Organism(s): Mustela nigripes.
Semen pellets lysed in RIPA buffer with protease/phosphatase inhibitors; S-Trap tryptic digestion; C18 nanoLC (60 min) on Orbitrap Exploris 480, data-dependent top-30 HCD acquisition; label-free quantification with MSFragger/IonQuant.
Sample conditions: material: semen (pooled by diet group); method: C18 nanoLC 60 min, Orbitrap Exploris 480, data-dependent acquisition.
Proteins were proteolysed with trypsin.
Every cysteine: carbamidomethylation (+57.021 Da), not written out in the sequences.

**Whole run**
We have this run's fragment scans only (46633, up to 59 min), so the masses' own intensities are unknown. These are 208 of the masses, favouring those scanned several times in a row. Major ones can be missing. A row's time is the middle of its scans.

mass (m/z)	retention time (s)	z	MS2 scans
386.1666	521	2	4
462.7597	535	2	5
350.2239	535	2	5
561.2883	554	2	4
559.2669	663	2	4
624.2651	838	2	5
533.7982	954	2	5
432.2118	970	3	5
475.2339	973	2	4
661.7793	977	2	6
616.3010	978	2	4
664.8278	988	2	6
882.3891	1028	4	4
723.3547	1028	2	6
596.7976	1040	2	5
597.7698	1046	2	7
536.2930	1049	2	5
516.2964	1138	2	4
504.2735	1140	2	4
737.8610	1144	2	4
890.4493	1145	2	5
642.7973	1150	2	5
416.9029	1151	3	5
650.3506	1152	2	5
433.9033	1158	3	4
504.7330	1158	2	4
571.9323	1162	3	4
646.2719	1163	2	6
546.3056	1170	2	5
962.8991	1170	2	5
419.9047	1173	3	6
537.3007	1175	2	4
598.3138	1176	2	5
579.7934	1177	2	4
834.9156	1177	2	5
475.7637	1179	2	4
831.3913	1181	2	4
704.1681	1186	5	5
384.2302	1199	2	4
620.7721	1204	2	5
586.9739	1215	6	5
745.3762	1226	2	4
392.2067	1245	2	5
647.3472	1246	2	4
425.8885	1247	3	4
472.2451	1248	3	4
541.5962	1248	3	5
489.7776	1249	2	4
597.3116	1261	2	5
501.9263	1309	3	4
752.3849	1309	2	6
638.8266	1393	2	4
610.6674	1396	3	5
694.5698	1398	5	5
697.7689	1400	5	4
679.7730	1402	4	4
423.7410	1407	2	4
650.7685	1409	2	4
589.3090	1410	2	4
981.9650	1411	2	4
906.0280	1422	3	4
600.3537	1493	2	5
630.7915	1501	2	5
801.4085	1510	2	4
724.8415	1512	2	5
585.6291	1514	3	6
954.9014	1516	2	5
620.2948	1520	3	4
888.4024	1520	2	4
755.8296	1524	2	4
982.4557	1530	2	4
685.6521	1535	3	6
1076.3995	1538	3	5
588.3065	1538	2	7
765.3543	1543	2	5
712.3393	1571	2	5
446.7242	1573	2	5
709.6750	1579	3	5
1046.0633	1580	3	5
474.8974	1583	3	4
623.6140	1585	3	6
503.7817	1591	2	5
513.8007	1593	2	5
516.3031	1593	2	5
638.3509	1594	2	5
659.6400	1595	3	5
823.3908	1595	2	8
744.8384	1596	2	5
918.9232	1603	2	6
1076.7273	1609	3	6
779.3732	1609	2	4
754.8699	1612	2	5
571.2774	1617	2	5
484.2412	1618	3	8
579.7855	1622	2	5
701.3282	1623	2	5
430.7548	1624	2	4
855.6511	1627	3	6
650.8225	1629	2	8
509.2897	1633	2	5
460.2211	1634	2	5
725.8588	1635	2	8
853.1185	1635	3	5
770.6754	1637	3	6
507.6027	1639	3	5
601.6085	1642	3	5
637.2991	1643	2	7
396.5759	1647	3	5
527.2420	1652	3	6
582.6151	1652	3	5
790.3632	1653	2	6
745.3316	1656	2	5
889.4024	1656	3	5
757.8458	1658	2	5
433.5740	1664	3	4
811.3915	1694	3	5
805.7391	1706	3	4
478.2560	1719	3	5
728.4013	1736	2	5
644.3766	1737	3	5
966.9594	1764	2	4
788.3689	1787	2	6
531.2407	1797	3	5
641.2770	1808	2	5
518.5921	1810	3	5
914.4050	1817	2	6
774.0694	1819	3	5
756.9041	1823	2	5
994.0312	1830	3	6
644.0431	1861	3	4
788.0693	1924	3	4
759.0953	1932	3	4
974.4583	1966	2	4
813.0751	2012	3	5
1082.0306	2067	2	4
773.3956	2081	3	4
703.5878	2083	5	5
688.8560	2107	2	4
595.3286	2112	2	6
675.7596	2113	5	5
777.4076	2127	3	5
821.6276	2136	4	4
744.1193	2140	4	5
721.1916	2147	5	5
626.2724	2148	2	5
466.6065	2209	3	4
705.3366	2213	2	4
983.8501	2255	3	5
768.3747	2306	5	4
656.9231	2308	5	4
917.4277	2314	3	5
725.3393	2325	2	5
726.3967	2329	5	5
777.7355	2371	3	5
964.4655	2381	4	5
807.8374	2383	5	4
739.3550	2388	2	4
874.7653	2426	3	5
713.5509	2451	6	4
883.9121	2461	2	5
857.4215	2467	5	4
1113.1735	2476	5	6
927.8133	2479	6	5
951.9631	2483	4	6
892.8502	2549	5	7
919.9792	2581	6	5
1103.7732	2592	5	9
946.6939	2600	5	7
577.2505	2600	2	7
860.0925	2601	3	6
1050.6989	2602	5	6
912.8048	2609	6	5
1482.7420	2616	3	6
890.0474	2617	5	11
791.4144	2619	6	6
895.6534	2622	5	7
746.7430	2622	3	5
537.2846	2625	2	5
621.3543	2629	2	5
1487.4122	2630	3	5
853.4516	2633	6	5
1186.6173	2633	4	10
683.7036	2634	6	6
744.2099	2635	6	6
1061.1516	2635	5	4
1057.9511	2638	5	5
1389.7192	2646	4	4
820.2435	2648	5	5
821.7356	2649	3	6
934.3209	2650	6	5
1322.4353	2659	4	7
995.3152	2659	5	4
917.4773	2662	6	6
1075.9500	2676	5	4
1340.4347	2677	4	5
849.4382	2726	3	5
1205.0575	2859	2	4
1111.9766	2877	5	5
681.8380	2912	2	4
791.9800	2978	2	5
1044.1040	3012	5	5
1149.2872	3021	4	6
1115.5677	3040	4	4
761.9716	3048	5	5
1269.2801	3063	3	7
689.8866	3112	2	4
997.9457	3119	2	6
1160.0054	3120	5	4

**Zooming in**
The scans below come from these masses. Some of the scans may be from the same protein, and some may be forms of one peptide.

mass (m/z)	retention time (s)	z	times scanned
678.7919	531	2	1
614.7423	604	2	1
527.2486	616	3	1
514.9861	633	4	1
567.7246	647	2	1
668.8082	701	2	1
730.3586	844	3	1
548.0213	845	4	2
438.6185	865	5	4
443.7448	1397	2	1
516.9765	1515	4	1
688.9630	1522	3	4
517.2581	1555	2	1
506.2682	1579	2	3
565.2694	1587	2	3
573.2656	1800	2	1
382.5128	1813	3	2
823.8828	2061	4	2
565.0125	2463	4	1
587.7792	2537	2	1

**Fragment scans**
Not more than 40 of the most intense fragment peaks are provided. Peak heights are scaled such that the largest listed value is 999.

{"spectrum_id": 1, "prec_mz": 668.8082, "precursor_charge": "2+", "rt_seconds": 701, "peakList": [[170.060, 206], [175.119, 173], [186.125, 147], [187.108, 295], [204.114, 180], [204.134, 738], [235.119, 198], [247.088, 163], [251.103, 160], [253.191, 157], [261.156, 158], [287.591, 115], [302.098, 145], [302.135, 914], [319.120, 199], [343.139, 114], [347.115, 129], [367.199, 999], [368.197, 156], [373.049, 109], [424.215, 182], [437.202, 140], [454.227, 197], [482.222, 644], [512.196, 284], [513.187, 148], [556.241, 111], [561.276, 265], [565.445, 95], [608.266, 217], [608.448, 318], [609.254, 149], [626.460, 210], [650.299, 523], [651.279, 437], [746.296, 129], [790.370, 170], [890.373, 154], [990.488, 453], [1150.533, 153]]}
First choice: WCSLTQHYNK, probability 99%
Assigned peaks:
mz,ion
261.156,y2
319.120,a2
347.115,b2
424.215,y3
561.276,y4
790.370,y6
990.488,y8
1150.533,y9

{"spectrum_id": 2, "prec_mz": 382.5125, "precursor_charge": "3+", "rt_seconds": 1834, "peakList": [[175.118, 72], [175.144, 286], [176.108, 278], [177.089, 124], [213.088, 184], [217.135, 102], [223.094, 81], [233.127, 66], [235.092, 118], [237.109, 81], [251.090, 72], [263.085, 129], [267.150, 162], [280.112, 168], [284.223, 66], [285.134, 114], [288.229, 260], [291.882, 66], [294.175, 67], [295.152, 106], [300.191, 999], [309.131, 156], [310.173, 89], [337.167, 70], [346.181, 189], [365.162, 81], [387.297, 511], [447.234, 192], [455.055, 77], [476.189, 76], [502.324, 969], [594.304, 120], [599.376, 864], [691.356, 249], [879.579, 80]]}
First choice: CFFPFHYK, probability 90%
Assigned peaks:
mz,ion
280.112,a2
310.173,y2
346.181,y5^2
447.234,y3
594.304,y4
691.356,y5

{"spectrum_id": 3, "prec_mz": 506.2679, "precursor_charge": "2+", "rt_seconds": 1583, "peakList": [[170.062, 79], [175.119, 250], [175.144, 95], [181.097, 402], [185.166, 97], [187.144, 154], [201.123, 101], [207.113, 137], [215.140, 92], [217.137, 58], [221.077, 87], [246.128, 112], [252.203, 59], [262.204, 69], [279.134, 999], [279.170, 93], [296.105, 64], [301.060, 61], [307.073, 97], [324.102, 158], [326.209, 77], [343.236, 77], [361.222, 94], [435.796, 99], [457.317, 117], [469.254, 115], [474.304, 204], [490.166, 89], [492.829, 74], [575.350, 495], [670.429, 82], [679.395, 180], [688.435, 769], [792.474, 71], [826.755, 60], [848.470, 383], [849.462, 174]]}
First choice: YCLTISVR, probability 99%
Assigned peaks:
mz,ion
175.119,y1
187.144,internal LT-28
201.123,internal IS
215.140,internal LT
279.170,y5-18^2
296.105,a2
324.102,b2
361.222,y3
474.304,y4
575.350,y5
670.429,y6-18
688.435,y6
848.470,y7

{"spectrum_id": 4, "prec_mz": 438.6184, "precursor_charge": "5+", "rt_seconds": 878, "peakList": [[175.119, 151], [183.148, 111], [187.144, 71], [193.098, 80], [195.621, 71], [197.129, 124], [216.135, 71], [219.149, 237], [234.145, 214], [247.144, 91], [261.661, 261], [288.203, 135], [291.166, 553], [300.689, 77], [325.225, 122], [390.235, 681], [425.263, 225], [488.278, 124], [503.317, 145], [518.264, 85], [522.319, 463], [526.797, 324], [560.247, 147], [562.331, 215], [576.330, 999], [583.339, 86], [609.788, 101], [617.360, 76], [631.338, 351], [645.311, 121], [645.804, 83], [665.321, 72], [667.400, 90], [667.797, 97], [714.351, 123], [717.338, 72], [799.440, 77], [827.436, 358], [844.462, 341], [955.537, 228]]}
First choice: SQHGEHERPEFVAYPHLR, probability 90%
Assigned peaks:
mz,ion
175.119,y1
261.661,y4^2
288.203,y2
425.263,y3
522.319,y4
667.797,b11^2
717.338,b12^2
Likely interfering peptide: LRNESNLKPVPIVGSK (4+, m/z 438.51): y2 234.145, y3 291.166, y4 390.235, y5 503.317, b6 714.351, b7 827.436, b8 955.537

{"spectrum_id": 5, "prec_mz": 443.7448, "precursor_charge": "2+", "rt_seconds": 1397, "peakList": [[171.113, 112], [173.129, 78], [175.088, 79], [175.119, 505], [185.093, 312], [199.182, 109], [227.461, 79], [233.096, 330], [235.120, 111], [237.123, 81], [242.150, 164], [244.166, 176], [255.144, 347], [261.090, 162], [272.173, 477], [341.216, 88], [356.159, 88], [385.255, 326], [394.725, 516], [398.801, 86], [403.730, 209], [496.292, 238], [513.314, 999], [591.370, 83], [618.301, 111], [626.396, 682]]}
First choice: MELIQPR, probability 55%; else MELQIPR, probability 5%; else another sequence or form, probability 40%
The peaks leave doubt about the order of one residue pair.
Assigned peaks, taking the likeliest candidate:
mz,ion
175.119,y1
233.096,a2
242.150,internal IQ
255.144,y2-17
261.090,b2
272.173,y2
496.292,y4-17
513.314,y4
626.396,y5

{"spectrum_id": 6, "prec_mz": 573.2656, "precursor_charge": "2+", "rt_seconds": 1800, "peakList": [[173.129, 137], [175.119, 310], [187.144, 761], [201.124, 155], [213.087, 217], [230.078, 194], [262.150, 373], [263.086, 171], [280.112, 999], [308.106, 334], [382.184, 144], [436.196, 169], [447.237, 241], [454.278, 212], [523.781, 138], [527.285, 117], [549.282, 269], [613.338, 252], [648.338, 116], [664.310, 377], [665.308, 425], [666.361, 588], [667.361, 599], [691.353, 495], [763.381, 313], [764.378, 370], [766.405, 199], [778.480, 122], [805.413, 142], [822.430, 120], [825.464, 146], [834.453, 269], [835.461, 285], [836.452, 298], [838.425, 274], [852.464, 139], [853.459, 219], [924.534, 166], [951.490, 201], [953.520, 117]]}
First choice: CFFPFHYK, probability 40%; else another sequence or form, probability 60%
Assigned peaks:
mz,ion
280.112,a2
308.106,b2
447.237,y3
691.353,y5
838.425,y6

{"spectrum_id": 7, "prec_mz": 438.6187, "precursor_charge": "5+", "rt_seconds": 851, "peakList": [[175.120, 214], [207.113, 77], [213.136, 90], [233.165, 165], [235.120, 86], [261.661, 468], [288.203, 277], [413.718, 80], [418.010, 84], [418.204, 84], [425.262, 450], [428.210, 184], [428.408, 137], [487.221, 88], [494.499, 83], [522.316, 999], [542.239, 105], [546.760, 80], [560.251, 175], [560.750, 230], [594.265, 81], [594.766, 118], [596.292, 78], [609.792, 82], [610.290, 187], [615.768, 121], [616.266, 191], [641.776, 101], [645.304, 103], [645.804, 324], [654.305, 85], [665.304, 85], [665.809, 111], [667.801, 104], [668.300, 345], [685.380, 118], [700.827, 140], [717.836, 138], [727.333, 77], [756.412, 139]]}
Same precursor as scan 4 and at about the same time. The peaks in common include scan 4's b11^2, y1, y2, y3, y4 and y4^2.
First choice: SQHGEHERPEFVAYPHLR, probability 90%
Assigned peaks:
mz,ion
175.120,y1
213.136,y3^2
235.120,internal PH
261.661,y4^2
288.203,y2
425.262,y3
522.316,y4
594.265,b10^2
594.766,b10^2+i
667.801,b11^2
685.380,y5
756.412,y6

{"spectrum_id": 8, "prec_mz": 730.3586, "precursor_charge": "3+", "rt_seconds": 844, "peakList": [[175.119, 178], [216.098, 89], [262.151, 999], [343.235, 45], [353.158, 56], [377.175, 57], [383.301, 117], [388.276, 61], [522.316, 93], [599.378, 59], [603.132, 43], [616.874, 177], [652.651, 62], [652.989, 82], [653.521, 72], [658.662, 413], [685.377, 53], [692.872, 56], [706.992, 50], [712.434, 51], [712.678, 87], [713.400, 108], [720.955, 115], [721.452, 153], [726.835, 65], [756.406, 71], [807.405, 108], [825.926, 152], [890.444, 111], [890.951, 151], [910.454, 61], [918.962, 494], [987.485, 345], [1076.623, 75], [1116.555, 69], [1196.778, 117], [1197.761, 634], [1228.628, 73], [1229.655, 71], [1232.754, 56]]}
The same neutral mass as scan 7, in a different charge state and at about the same time. The peaks in common include scan 7's y1, y4, y5 and y6.
First choice: SQHGEHERPEFVAYPHLR, probability 99%
Assigned peaks:
mz,ion
175.119,y1
216.098,b2
353.158,b3
522.316,y4
658.662,y16^3
685.377,y5
692.872,y11^2
756.406,y6
825.926,y13^2
890.444,y14^2
890.951,y14^2+i
910.454,y15-17^2
918.962,y15^2
987.485,y16^2
1228.628,y10

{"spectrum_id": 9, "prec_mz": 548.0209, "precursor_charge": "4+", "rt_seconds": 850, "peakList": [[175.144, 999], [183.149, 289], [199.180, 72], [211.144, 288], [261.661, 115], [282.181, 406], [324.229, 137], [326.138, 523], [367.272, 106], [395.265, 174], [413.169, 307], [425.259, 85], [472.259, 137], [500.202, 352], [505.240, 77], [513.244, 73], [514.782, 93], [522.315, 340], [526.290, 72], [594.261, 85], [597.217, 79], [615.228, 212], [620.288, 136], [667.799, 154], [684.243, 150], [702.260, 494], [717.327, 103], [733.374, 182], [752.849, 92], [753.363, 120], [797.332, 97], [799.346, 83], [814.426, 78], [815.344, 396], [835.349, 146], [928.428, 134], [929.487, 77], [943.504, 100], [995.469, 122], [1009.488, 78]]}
Same neutral mass as scan 4, in a different charge state and at about the same time. The peaks in common include that scan's b11^2, b12^2, y3, y4 and y4^2.
First choice: SQHGEHERPEFVAYPHLR, probability 90%
Assigned peaks:
mz,ion
261.661,y4^2
425.259,y3
522.315,y4
594.261,b10^2
667.799,b11^2
717.327,b12^2
752.849,b13^2

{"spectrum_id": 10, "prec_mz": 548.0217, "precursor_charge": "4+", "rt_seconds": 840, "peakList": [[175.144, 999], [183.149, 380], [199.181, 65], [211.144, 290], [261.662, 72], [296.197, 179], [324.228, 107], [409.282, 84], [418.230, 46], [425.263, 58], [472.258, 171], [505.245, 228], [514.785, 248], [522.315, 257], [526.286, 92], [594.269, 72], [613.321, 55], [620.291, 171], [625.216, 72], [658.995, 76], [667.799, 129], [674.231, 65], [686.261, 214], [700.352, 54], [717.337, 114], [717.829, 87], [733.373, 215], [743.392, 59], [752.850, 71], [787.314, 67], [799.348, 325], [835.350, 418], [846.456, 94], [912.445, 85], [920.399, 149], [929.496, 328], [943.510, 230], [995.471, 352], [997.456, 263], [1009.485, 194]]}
The same neutral mass as scan 7, in a different charge state and at about the same time. Recurring here: that scan's b10^2, b11^2, y3, y4 and y4^2.
First choice: SQHGEHERPEFVAYPHLR, probability 90%
Assigned peaks:
mz,ion
261.662,y4^2
425.263,y3
522.315,y4
594.269,b10^2
667.799,b11^2
717.337,b12^2
752.850,b13^2
787.314,b7-18

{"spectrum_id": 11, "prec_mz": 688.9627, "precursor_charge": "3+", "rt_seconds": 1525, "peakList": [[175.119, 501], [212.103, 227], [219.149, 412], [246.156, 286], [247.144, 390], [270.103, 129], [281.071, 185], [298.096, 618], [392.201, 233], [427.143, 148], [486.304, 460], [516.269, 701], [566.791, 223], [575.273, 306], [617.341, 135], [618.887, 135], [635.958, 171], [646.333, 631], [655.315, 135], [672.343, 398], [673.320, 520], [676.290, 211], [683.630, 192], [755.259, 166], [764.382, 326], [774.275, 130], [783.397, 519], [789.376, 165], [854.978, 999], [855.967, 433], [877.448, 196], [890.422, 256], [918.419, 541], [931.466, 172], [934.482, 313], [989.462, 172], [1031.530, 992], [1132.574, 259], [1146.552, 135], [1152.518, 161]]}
First choice: CHECSVFNTFHCPTLR, probability 90%
Assigned peaks:
mz,ion
175.119,y1
270.103,a2
298.096,b2
392.201,y6^2
427.143,b3
486.304,y4
646.333,y5
755.259,b6-18
783.397,y6
1031.530,y8

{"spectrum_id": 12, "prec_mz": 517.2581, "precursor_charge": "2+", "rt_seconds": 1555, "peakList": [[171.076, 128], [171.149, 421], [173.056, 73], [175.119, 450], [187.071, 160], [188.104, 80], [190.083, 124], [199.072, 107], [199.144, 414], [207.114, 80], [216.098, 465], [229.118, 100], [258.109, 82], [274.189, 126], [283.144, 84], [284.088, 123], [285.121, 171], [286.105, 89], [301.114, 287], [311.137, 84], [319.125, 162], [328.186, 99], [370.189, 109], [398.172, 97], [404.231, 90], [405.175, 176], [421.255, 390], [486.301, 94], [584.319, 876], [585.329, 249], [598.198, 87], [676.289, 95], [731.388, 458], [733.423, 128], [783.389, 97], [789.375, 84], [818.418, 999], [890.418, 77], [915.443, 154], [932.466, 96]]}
First choice: TNSFYFVR, probability 99%
Assigned peaks:
mz,ion
175.119,y1
188.104,a2
199.072,b2-17
216.098,b2
274.189,y2
283.144,internal FY-28
285.121,b3-18
286.105,b3-17
311.137,internal FY
398.172,internal SFY
404.231,y3-17
421.255,y3
584.319,y4
731.388,y5
818.418,y6
915.443,y7-17
932.466,y7

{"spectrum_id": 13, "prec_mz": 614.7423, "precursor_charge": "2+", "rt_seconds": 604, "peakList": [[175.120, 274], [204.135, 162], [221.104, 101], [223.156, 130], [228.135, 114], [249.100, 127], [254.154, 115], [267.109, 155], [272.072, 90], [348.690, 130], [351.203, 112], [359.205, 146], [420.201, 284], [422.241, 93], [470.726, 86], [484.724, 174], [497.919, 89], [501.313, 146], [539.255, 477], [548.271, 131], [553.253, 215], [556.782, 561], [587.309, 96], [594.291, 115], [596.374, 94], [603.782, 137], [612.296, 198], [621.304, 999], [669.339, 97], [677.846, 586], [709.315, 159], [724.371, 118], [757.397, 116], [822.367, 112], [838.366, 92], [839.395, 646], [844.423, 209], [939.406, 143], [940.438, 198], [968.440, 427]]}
First choice: ECTEDGDAFGK, probability 90%
Assigned peaks:
mz,ion
204.135,y2
272.072,b2-18
351.203,y3
422.241,y4
594.291,y6
709.315,y7
838.366,y8
939.406,y9
Likely interfering peptide: RPFWHDEHIEGGHSSTARPSR (4+, m/z 615.55): y1 175.120, y3 359.205, b4 587.309, b5 724.371, b6 839.395, b7 968.440

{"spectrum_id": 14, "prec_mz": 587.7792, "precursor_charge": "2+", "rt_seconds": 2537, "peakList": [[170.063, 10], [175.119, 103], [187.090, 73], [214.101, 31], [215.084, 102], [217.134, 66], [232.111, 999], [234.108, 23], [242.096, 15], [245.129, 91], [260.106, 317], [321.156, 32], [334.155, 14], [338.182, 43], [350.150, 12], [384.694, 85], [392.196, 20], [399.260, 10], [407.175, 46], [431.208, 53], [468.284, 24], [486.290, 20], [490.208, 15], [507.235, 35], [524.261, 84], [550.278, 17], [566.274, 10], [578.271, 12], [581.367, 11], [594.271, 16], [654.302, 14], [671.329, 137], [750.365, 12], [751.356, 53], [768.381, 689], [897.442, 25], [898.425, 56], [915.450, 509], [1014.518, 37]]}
First choice: CVFPFWYR, probability 99%
Assigned peaks:
mz,ion
175.119,y1
217.134,internal FP-28
232.111,a2
242.096,b2-18
245.129,internal FP
260.106,b2
321.156,y2-17
334.155,internal FW
338.182,y2
350.150,internal WY
384.694,y5^2
392.196,internal FPF
407.175,b3
431.208,internal PFW
507.235,y3-17
524.261,y3
594.271,internal PFWY
654.302,y4-17
671.329,y4
751.356,y5-17
768.381,y5
898.425,y6-17
915.450,y6
1014.518,y7

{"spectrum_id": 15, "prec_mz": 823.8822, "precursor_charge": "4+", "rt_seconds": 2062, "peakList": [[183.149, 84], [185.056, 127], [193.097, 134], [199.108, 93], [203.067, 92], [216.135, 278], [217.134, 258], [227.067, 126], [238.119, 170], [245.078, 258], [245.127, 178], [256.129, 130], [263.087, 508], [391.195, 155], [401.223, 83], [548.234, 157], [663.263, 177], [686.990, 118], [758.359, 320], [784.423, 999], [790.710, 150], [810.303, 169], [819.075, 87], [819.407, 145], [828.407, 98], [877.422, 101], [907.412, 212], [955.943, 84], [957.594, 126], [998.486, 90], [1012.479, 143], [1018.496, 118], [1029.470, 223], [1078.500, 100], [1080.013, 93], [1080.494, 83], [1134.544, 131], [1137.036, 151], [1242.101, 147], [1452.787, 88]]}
First choice: SKPFPWGDGNHTLFHNSHVNPLPTGYEDE, probability 60%; else another sequence or form, probability 40%
Assigned peaks:
mz,ion
199.108,b2-17
216.135,b2
238.119,internal PTG-18
245.078,y2-18
256.129,internal PTG
263.087,y2
548.234,internal PTGYE
663.263,internal PTGYED
758.359,b20^3
790.710,b21^3
828.407,b22^3
1080.013,b19^2
1137.036,b20^2
1242.101,b22^2

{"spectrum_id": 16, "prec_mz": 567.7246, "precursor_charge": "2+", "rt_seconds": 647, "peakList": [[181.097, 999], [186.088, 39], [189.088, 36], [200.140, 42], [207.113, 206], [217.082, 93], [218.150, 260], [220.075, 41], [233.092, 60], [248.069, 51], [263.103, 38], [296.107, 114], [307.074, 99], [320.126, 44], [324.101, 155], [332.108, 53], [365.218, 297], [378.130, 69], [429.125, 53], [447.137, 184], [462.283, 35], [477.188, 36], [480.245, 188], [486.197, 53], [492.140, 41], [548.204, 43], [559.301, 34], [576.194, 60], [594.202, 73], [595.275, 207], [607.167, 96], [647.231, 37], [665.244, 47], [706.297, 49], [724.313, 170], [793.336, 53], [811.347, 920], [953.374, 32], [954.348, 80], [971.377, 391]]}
First choice: YCSEDDFAK, probability 99%
Assigned peaks:
mz,ion
189.088,internal SE-28
200.140,y2-18
217.082,internal SE
218.150,y2
220.075,internal CS-28
248.069,internal CS
263.103,internal DF
296.107,a2
324.101,b2
332.108,internal SED
365.218,y3
378.130,internal DDF
447.137,internal SEDD
477.188,y8-18^2
480.245,y4
486.197,y8^2
492.140,internal CSED
595.275,y5
706.297,y6-18
724.313,y6
793.336,y7-18
811.347,y7
953.374,y8-18
954.348,y8-17
971.377,y8

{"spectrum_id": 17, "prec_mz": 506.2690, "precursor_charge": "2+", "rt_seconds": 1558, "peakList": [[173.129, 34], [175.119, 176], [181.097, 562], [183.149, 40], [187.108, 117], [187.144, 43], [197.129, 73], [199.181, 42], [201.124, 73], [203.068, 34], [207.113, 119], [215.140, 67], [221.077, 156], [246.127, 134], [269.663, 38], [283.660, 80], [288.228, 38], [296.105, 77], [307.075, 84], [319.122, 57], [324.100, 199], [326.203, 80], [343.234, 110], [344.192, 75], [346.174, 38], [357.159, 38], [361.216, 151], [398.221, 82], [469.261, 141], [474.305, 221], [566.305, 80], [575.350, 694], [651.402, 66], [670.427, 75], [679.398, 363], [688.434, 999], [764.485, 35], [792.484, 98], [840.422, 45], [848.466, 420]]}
Same precursor as scan 3 and at about the same time. The peaks in common include that scan's b2, y1, y3, y4, y5, y6 and y7.
First choice: YCLTISVR, probability 99%
Assigned peaks:
mz,ion
173.129,internal IS-28
175.119,y1
187.108,internal SV
187.144,internal LT-28
197.129,internal LT-18
201.124,internal IS
215.140,internal LT
296.105,a2
324.100,b2
344.192,y3-17
361.216,y3
474.305,y4
575.350,y5
670.427,y6-18
688.434,y6
848.466,y7

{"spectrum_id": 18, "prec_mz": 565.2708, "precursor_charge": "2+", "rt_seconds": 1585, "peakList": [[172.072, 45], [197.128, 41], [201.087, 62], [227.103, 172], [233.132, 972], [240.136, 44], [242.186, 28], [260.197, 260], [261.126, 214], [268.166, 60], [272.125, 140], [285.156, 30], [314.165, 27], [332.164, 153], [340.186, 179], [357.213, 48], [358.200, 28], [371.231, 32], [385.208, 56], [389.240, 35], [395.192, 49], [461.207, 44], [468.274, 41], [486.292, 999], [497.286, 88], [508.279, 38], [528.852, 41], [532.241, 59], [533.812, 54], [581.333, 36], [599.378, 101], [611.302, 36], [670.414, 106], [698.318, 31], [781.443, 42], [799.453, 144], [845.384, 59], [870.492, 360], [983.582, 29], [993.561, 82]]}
First choice: NGIFYDCIK, probability 90%
Assigned peaks:
mz,ion
172.072,b2
242.186,y2-18
260.197,y2
285.156,b3
698.318,y5
845.384,y6
Likely interfering peptide: M[Oxidation]IAEAIPELK (2+, m/z 565.81): b2 261.126, b3 332.164, y3 389.240, b4 461.207, y4 486.292, b5 532.241, y5 599.378, y6 670.414, y7 799.453, y8 870.492, y9 983.582

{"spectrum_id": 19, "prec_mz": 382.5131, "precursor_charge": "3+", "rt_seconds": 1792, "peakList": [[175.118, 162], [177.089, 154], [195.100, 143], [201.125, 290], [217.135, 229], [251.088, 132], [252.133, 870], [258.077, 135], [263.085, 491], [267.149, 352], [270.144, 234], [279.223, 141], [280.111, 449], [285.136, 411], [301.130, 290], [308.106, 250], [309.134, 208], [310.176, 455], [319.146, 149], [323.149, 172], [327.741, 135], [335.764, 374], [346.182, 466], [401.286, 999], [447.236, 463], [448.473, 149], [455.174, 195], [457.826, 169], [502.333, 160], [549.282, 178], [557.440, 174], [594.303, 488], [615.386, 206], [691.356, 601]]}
Same precursor as scan 2. Shared peaks include that scan's y2, y3, y4, y5 and y5^2.
First choice: CFFPFHYK, probability 99%
Assigned peaks:
mz,ion
280.111,a2
308.106,b2
310.176,y2
346.182,y5^2
447.236,y3
455.174,b3
594.303,y4
691.356,y5

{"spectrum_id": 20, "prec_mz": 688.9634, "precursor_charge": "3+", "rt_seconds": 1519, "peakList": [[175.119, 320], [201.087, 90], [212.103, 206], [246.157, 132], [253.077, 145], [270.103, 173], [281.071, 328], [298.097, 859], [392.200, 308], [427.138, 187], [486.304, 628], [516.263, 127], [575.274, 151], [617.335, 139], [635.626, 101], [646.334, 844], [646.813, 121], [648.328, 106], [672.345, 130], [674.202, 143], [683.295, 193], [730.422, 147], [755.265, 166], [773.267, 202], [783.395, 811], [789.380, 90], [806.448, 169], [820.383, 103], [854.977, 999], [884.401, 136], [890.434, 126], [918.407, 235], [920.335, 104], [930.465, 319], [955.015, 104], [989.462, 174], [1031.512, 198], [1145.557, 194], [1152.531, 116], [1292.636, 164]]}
The same precursor as scan 11 and at about the same time. Recurring here: scan 11's b2, b3, y1, y4, y5, y6, y6^2 and y8.
First choice: CHECSVFNTFHCPTLR, probability 99%
Assigned peaks:
mz,ion
175.119,y1
270.103,a2
298.097,b2
392.200,y6^2
427.138,b3
486.304,y4
516.263,y8^2
635.626,y15^3
646.334,y5
646.813,y10^2
674.202,b5
683.295,precursor-17^3
755.265,b6-18
773.267,b6
783.395,y6
884.401,y14^2
920.335,b7
930.465,y7
1031.512,y8
1145.557,y9
1292.636,y10

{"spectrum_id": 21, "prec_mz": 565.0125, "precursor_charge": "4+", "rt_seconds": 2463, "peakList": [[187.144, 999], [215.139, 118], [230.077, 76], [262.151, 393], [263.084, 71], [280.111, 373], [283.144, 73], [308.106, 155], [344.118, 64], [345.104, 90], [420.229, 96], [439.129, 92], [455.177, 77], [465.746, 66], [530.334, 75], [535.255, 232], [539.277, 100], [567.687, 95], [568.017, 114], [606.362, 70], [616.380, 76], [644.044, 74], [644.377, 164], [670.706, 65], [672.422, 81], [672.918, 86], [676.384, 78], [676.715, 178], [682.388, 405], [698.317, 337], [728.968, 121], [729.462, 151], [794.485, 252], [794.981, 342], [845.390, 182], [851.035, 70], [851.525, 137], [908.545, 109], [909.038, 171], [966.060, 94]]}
First choice: CFFPFHYKN[Deamidated]GIFYDCIK, probability 85%; else another sequence or form, probability 15%
Assigned peaks:
mz,ion
280.111,a2
308.106,b2
420.229,y3
439.129,internal YDC
455.177,b3
535.255,y4
698.317,y5
845.390,y6

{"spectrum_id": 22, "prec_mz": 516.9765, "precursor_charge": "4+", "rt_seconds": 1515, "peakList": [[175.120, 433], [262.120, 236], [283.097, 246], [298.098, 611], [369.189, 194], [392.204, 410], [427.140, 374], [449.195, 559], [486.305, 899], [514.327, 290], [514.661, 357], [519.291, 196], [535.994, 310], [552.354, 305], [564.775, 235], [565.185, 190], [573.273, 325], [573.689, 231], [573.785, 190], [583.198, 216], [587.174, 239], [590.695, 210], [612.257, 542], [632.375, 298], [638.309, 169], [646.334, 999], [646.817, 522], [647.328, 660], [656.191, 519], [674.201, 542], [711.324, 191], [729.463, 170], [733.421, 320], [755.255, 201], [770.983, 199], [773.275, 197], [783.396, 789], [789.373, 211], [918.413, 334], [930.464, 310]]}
Same neutral mass as scan 20, at another charge and at about the same time. Shared peaks include that scan's b6, y1, y4, y5, y6, y6^2, y7 and y10^2.
First choice: CHECSVFNTFHCPTLR, probability 99%
Assigned peaks:
mz,ion
175.120,y1
262.120,internal FN
298.098,b2
392.204,y6^2
427.140,b3
486.305,y4
564.775,y9-17^2
587.174,b4
638.309,y10-17^2
646.334,y5
646.817,y10^2
656.191,b5-18
674.201,b5
773.275,b6
783.396,y6
930.464,y7

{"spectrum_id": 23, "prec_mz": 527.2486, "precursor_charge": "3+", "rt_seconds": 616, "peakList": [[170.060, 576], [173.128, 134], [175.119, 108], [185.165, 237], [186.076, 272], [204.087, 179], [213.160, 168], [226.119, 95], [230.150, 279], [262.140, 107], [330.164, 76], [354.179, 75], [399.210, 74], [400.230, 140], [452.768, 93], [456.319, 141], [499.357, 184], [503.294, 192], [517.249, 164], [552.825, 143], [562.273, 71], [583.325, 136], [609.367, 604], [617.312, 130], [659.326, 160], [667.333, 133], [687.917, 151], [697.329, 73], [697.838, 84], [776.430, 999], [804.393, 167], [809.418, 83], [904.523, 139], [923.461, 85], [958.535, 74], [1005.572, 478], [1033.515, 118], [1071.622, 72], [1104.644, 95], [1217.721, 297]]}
Against scan 1, this peptide measures about 243.12 Da heavier. Moved by the same mass: scan 1's y3 to 667.333 (y5 here), y4 to 804.393 (y6 here), y6 to 1033.515 (y8 here).
First choice: WCSLTQHYNKDK, probability 90%
Assigned peaks:
mz,ion
262.140,y2
517.249,y8^2
617.312,y10^2
667.333,y5
697.329,y11^2
804.393,y6
1033.515,y8

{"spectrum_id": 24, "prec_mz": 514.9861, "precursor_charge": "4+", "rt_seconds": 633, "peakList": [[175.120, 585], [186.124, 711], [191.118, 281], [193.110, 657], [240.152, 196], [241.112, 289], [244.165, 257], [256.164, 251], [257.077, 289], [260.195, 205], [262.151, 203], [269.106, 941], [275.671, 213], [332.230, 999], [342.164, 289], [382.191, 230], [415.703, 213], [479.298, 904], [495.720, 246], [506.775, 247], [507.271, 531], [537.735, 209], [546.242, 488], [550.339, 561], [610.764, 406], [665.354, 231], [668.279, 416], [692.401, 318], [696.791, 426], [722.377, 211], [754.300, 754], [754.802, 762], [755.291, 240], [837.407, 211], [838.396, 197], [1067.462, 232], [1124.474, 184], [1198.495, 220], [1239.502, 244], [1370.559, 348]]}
First choice: HMIYRECTEDGDAFGKK, probability 99%
Assigned peaks:
mz,ion
186.124,internal GK
240.152,y4^2
241.112,a2
269.106,b2
275.671,y5^2
332.230,y3
382.191,b3
415.703,b6^2
479.298,y4
495.720,b7^2
537.735,b8-17^2
546.242,b8^2
550.339,y5
610.764,b9^2
665.354,y6
668.279,b10^2
696.791,b11^2
722.377,y7
754.300,b12^2
754.802,b12^2+i
837.407,y8

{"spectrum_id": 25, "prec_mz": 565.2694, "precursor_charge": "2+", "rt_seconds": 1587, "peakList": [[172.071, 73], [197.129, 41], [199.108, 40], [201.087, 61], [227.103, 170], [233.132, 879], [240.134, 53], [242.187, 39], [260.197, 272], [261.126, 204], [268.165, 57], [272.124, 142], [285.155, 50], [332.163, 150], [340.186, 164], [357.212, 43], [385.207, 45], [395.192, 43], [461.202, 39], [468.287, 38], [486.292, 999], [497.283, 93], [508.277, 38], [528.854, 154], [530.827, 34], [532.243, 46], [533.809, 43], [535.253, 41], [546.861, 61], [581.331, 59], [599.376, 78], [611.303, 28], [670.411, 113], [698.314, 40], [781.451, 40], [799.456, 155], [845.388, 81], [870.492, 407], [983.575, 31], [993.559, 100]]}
The same precursor as scan 18 and at about the same time. Shared peaks include that scan's b2, b3, y2, y5 and y6.
First choice: NGIFYDCIK, probability 90%
Assigned peaks:
mz,ion
172.071,b2
242.187,y2-18
260.197,y2
285.155,b3
535.253,y4
698.314,y5
845.388,y6
Likely interfering peptide: M[Oxidation]IAEAIPELK (2+, m/z 565.81): b2 261.126, b3 332.163, y4 486.292, b5 532.243, y5 599.376, y6 670.411, y7 799.456, y8 870.492, y9 983.575

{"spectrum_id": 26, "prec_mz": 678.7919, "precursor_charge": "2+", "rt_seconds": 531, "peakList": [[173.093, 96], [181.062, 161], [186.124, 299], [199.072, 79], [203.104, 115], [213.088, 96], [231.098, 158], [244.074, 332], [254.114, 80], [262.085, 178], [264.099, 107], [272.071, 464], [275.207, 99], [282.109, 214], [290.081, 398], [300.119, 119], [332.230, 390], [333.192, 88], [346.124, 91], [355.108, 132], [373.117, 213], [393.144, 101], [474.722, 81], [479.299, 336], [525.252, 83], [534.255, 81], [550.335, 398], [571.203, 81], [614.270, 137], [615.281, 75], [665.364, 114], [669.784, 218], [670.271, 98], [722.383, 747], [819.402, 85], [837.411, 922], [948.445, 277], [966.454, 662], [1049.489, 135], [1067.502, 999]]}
Against scan 13, the neutral mass is about 128.10 Da heavier. Shifted by that mass: scan 13's y2 to 332.230 (y3 here), y3 to 479.299 (y4 here), y4 to 550.335 (y5 here), y6 to 722.383 (y7 here), y7 to 837.411 (y8 here).
First choice: ECTEDGDAFGKK, probability 99%
Assigned peaks:
mz,ion
186.124,internal GK
203.104,internal TE-28
213.088,internal TE-18
231.098,internal TE
262.085,a2
272.071,b2-18
275.207,y2
290.081,b2
332.230,y3
333.192,internal FGK
346.124,internal TED
373.117,b3-18
474.722,y9-18^2
479.299,y4
525.252,y10-18^2
534.255,y10^2
550.335,y5
614.270,y11^2
665.364,y6
669.784,precursor-18^2
722.383,y7
819.402,y8-18
837.411,y8
948.445,y9-18
966.454,y9
1049.489,y10-18
1067.502,y10

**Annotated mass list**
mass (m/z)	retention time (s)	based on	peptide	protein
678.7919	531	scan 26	ECTEDGDAFGKK	Binder of sperm protein homolog 1 (A0A8U0TG33)
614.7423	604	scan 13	ECTEDGDAFGK	Binder of sperm protein homolog 1 (A0A8U0TG33)
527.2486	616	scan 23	WCSLTQHYNKDK	Binder of sperm protein homolog 1 (A0A8U0TG33)
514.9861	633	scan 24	HMIYRECTEDGDAFGKK	Binder of sperm protein homolog 1 (A0A8U0TG33)
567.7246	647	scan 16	YCSEDDFAK	Binder of sperm protein homolog 1 (A0A8U0TG33)
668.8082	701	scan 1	WCSLTQHYNK	Binder of sperm protein homolog 1 (A0A8U0TG33)
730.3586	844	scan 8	SQHGEHERPEFVAYPHLR	Cytochrome c oxidase subunit (A0A8U0RAI7)
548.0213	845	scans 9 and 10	SQHGEHERPEFVAYPHLR	Cytochrome c oxidase subunit (A0A8U0RAI7)
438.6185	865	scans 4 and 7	SQHGEHERPEFVAYPHLR	Cytochrome c oxidase subunit (A0A8U0RAI7)
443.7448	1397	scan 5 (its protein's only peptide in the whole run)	MELIQPR (uncertain)	USP44, if the peptide is right (rests on one peptide)
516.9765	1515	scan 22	CHECSVFNTFHCPTLR	Glycosyl-phosphatidylinositol-anchored molecule-like protein (A0A8U0UVH9)
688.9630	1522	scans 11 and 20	CHECSVFNTFHCPTLR	Glycosyl-phosphatidylinositol-anchored molecule-like protein (A0A8U0UVH9)
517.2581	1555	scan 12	TNSFYFVR	Glycosyl-phosphatidylinositol-anchored molecule-like protein (A0A8U0UVH9)
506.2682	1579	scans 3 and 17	YCLTISVR	Glycosyl-phosphatidylinositol-anchored molecule-like protein (A0A8U0UVH9)
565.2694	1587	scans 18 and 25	NGIFYDCIK	Binder of sperm protein homolog 1 (A0A8U0TG33)
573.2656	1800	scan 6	CFFPFHYK (only a guess)	Binder of sperm protein homolog 1 (A0A8U0TG33), if the peptide is right
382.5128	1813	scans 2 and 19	CFFPFHYK	Binder of sperm protein homolog 1 (A0A8U0TG33)
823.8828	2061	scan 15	SKPFPWGDGNHTLFHNSHVNPLPTGYEDE (uncertain)	Cytochrome c oxidase subunit (A0A8U0RAI7), if the peptide is right
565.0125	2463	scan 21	CFFPFHYKN[Deamidated]GIFYDCIK	Binder of sperm protein homolog 1 (A0A8U0TG33)
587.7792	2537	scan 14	CVFPFWYR	Binder of sperm protein homolog 1 (A0A8U0TG33)

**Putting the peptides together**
- Scans 1, 2, 13, 14, 16, 18, 19, 21, 23, 24, 25 and 26: 10 peptides of Binder of sperm protein homolog 1 (LOC106007309, A0A8U0TG33, Mustela putorius). These scans cover residues 35-51 and 71-116 of its 122 residues. Scan 6 may belong here too.
- Scans 3, 11, 12, 17, 20 and 22: 3 peptides of Glycosyl-phosphatidylinositol-anchored molecule-like protein (LOC123390346, A0A8U0UVH9, Mustela putorius). These scans cover residues 30-45, 53-60 and 94-101 of its 155 residues.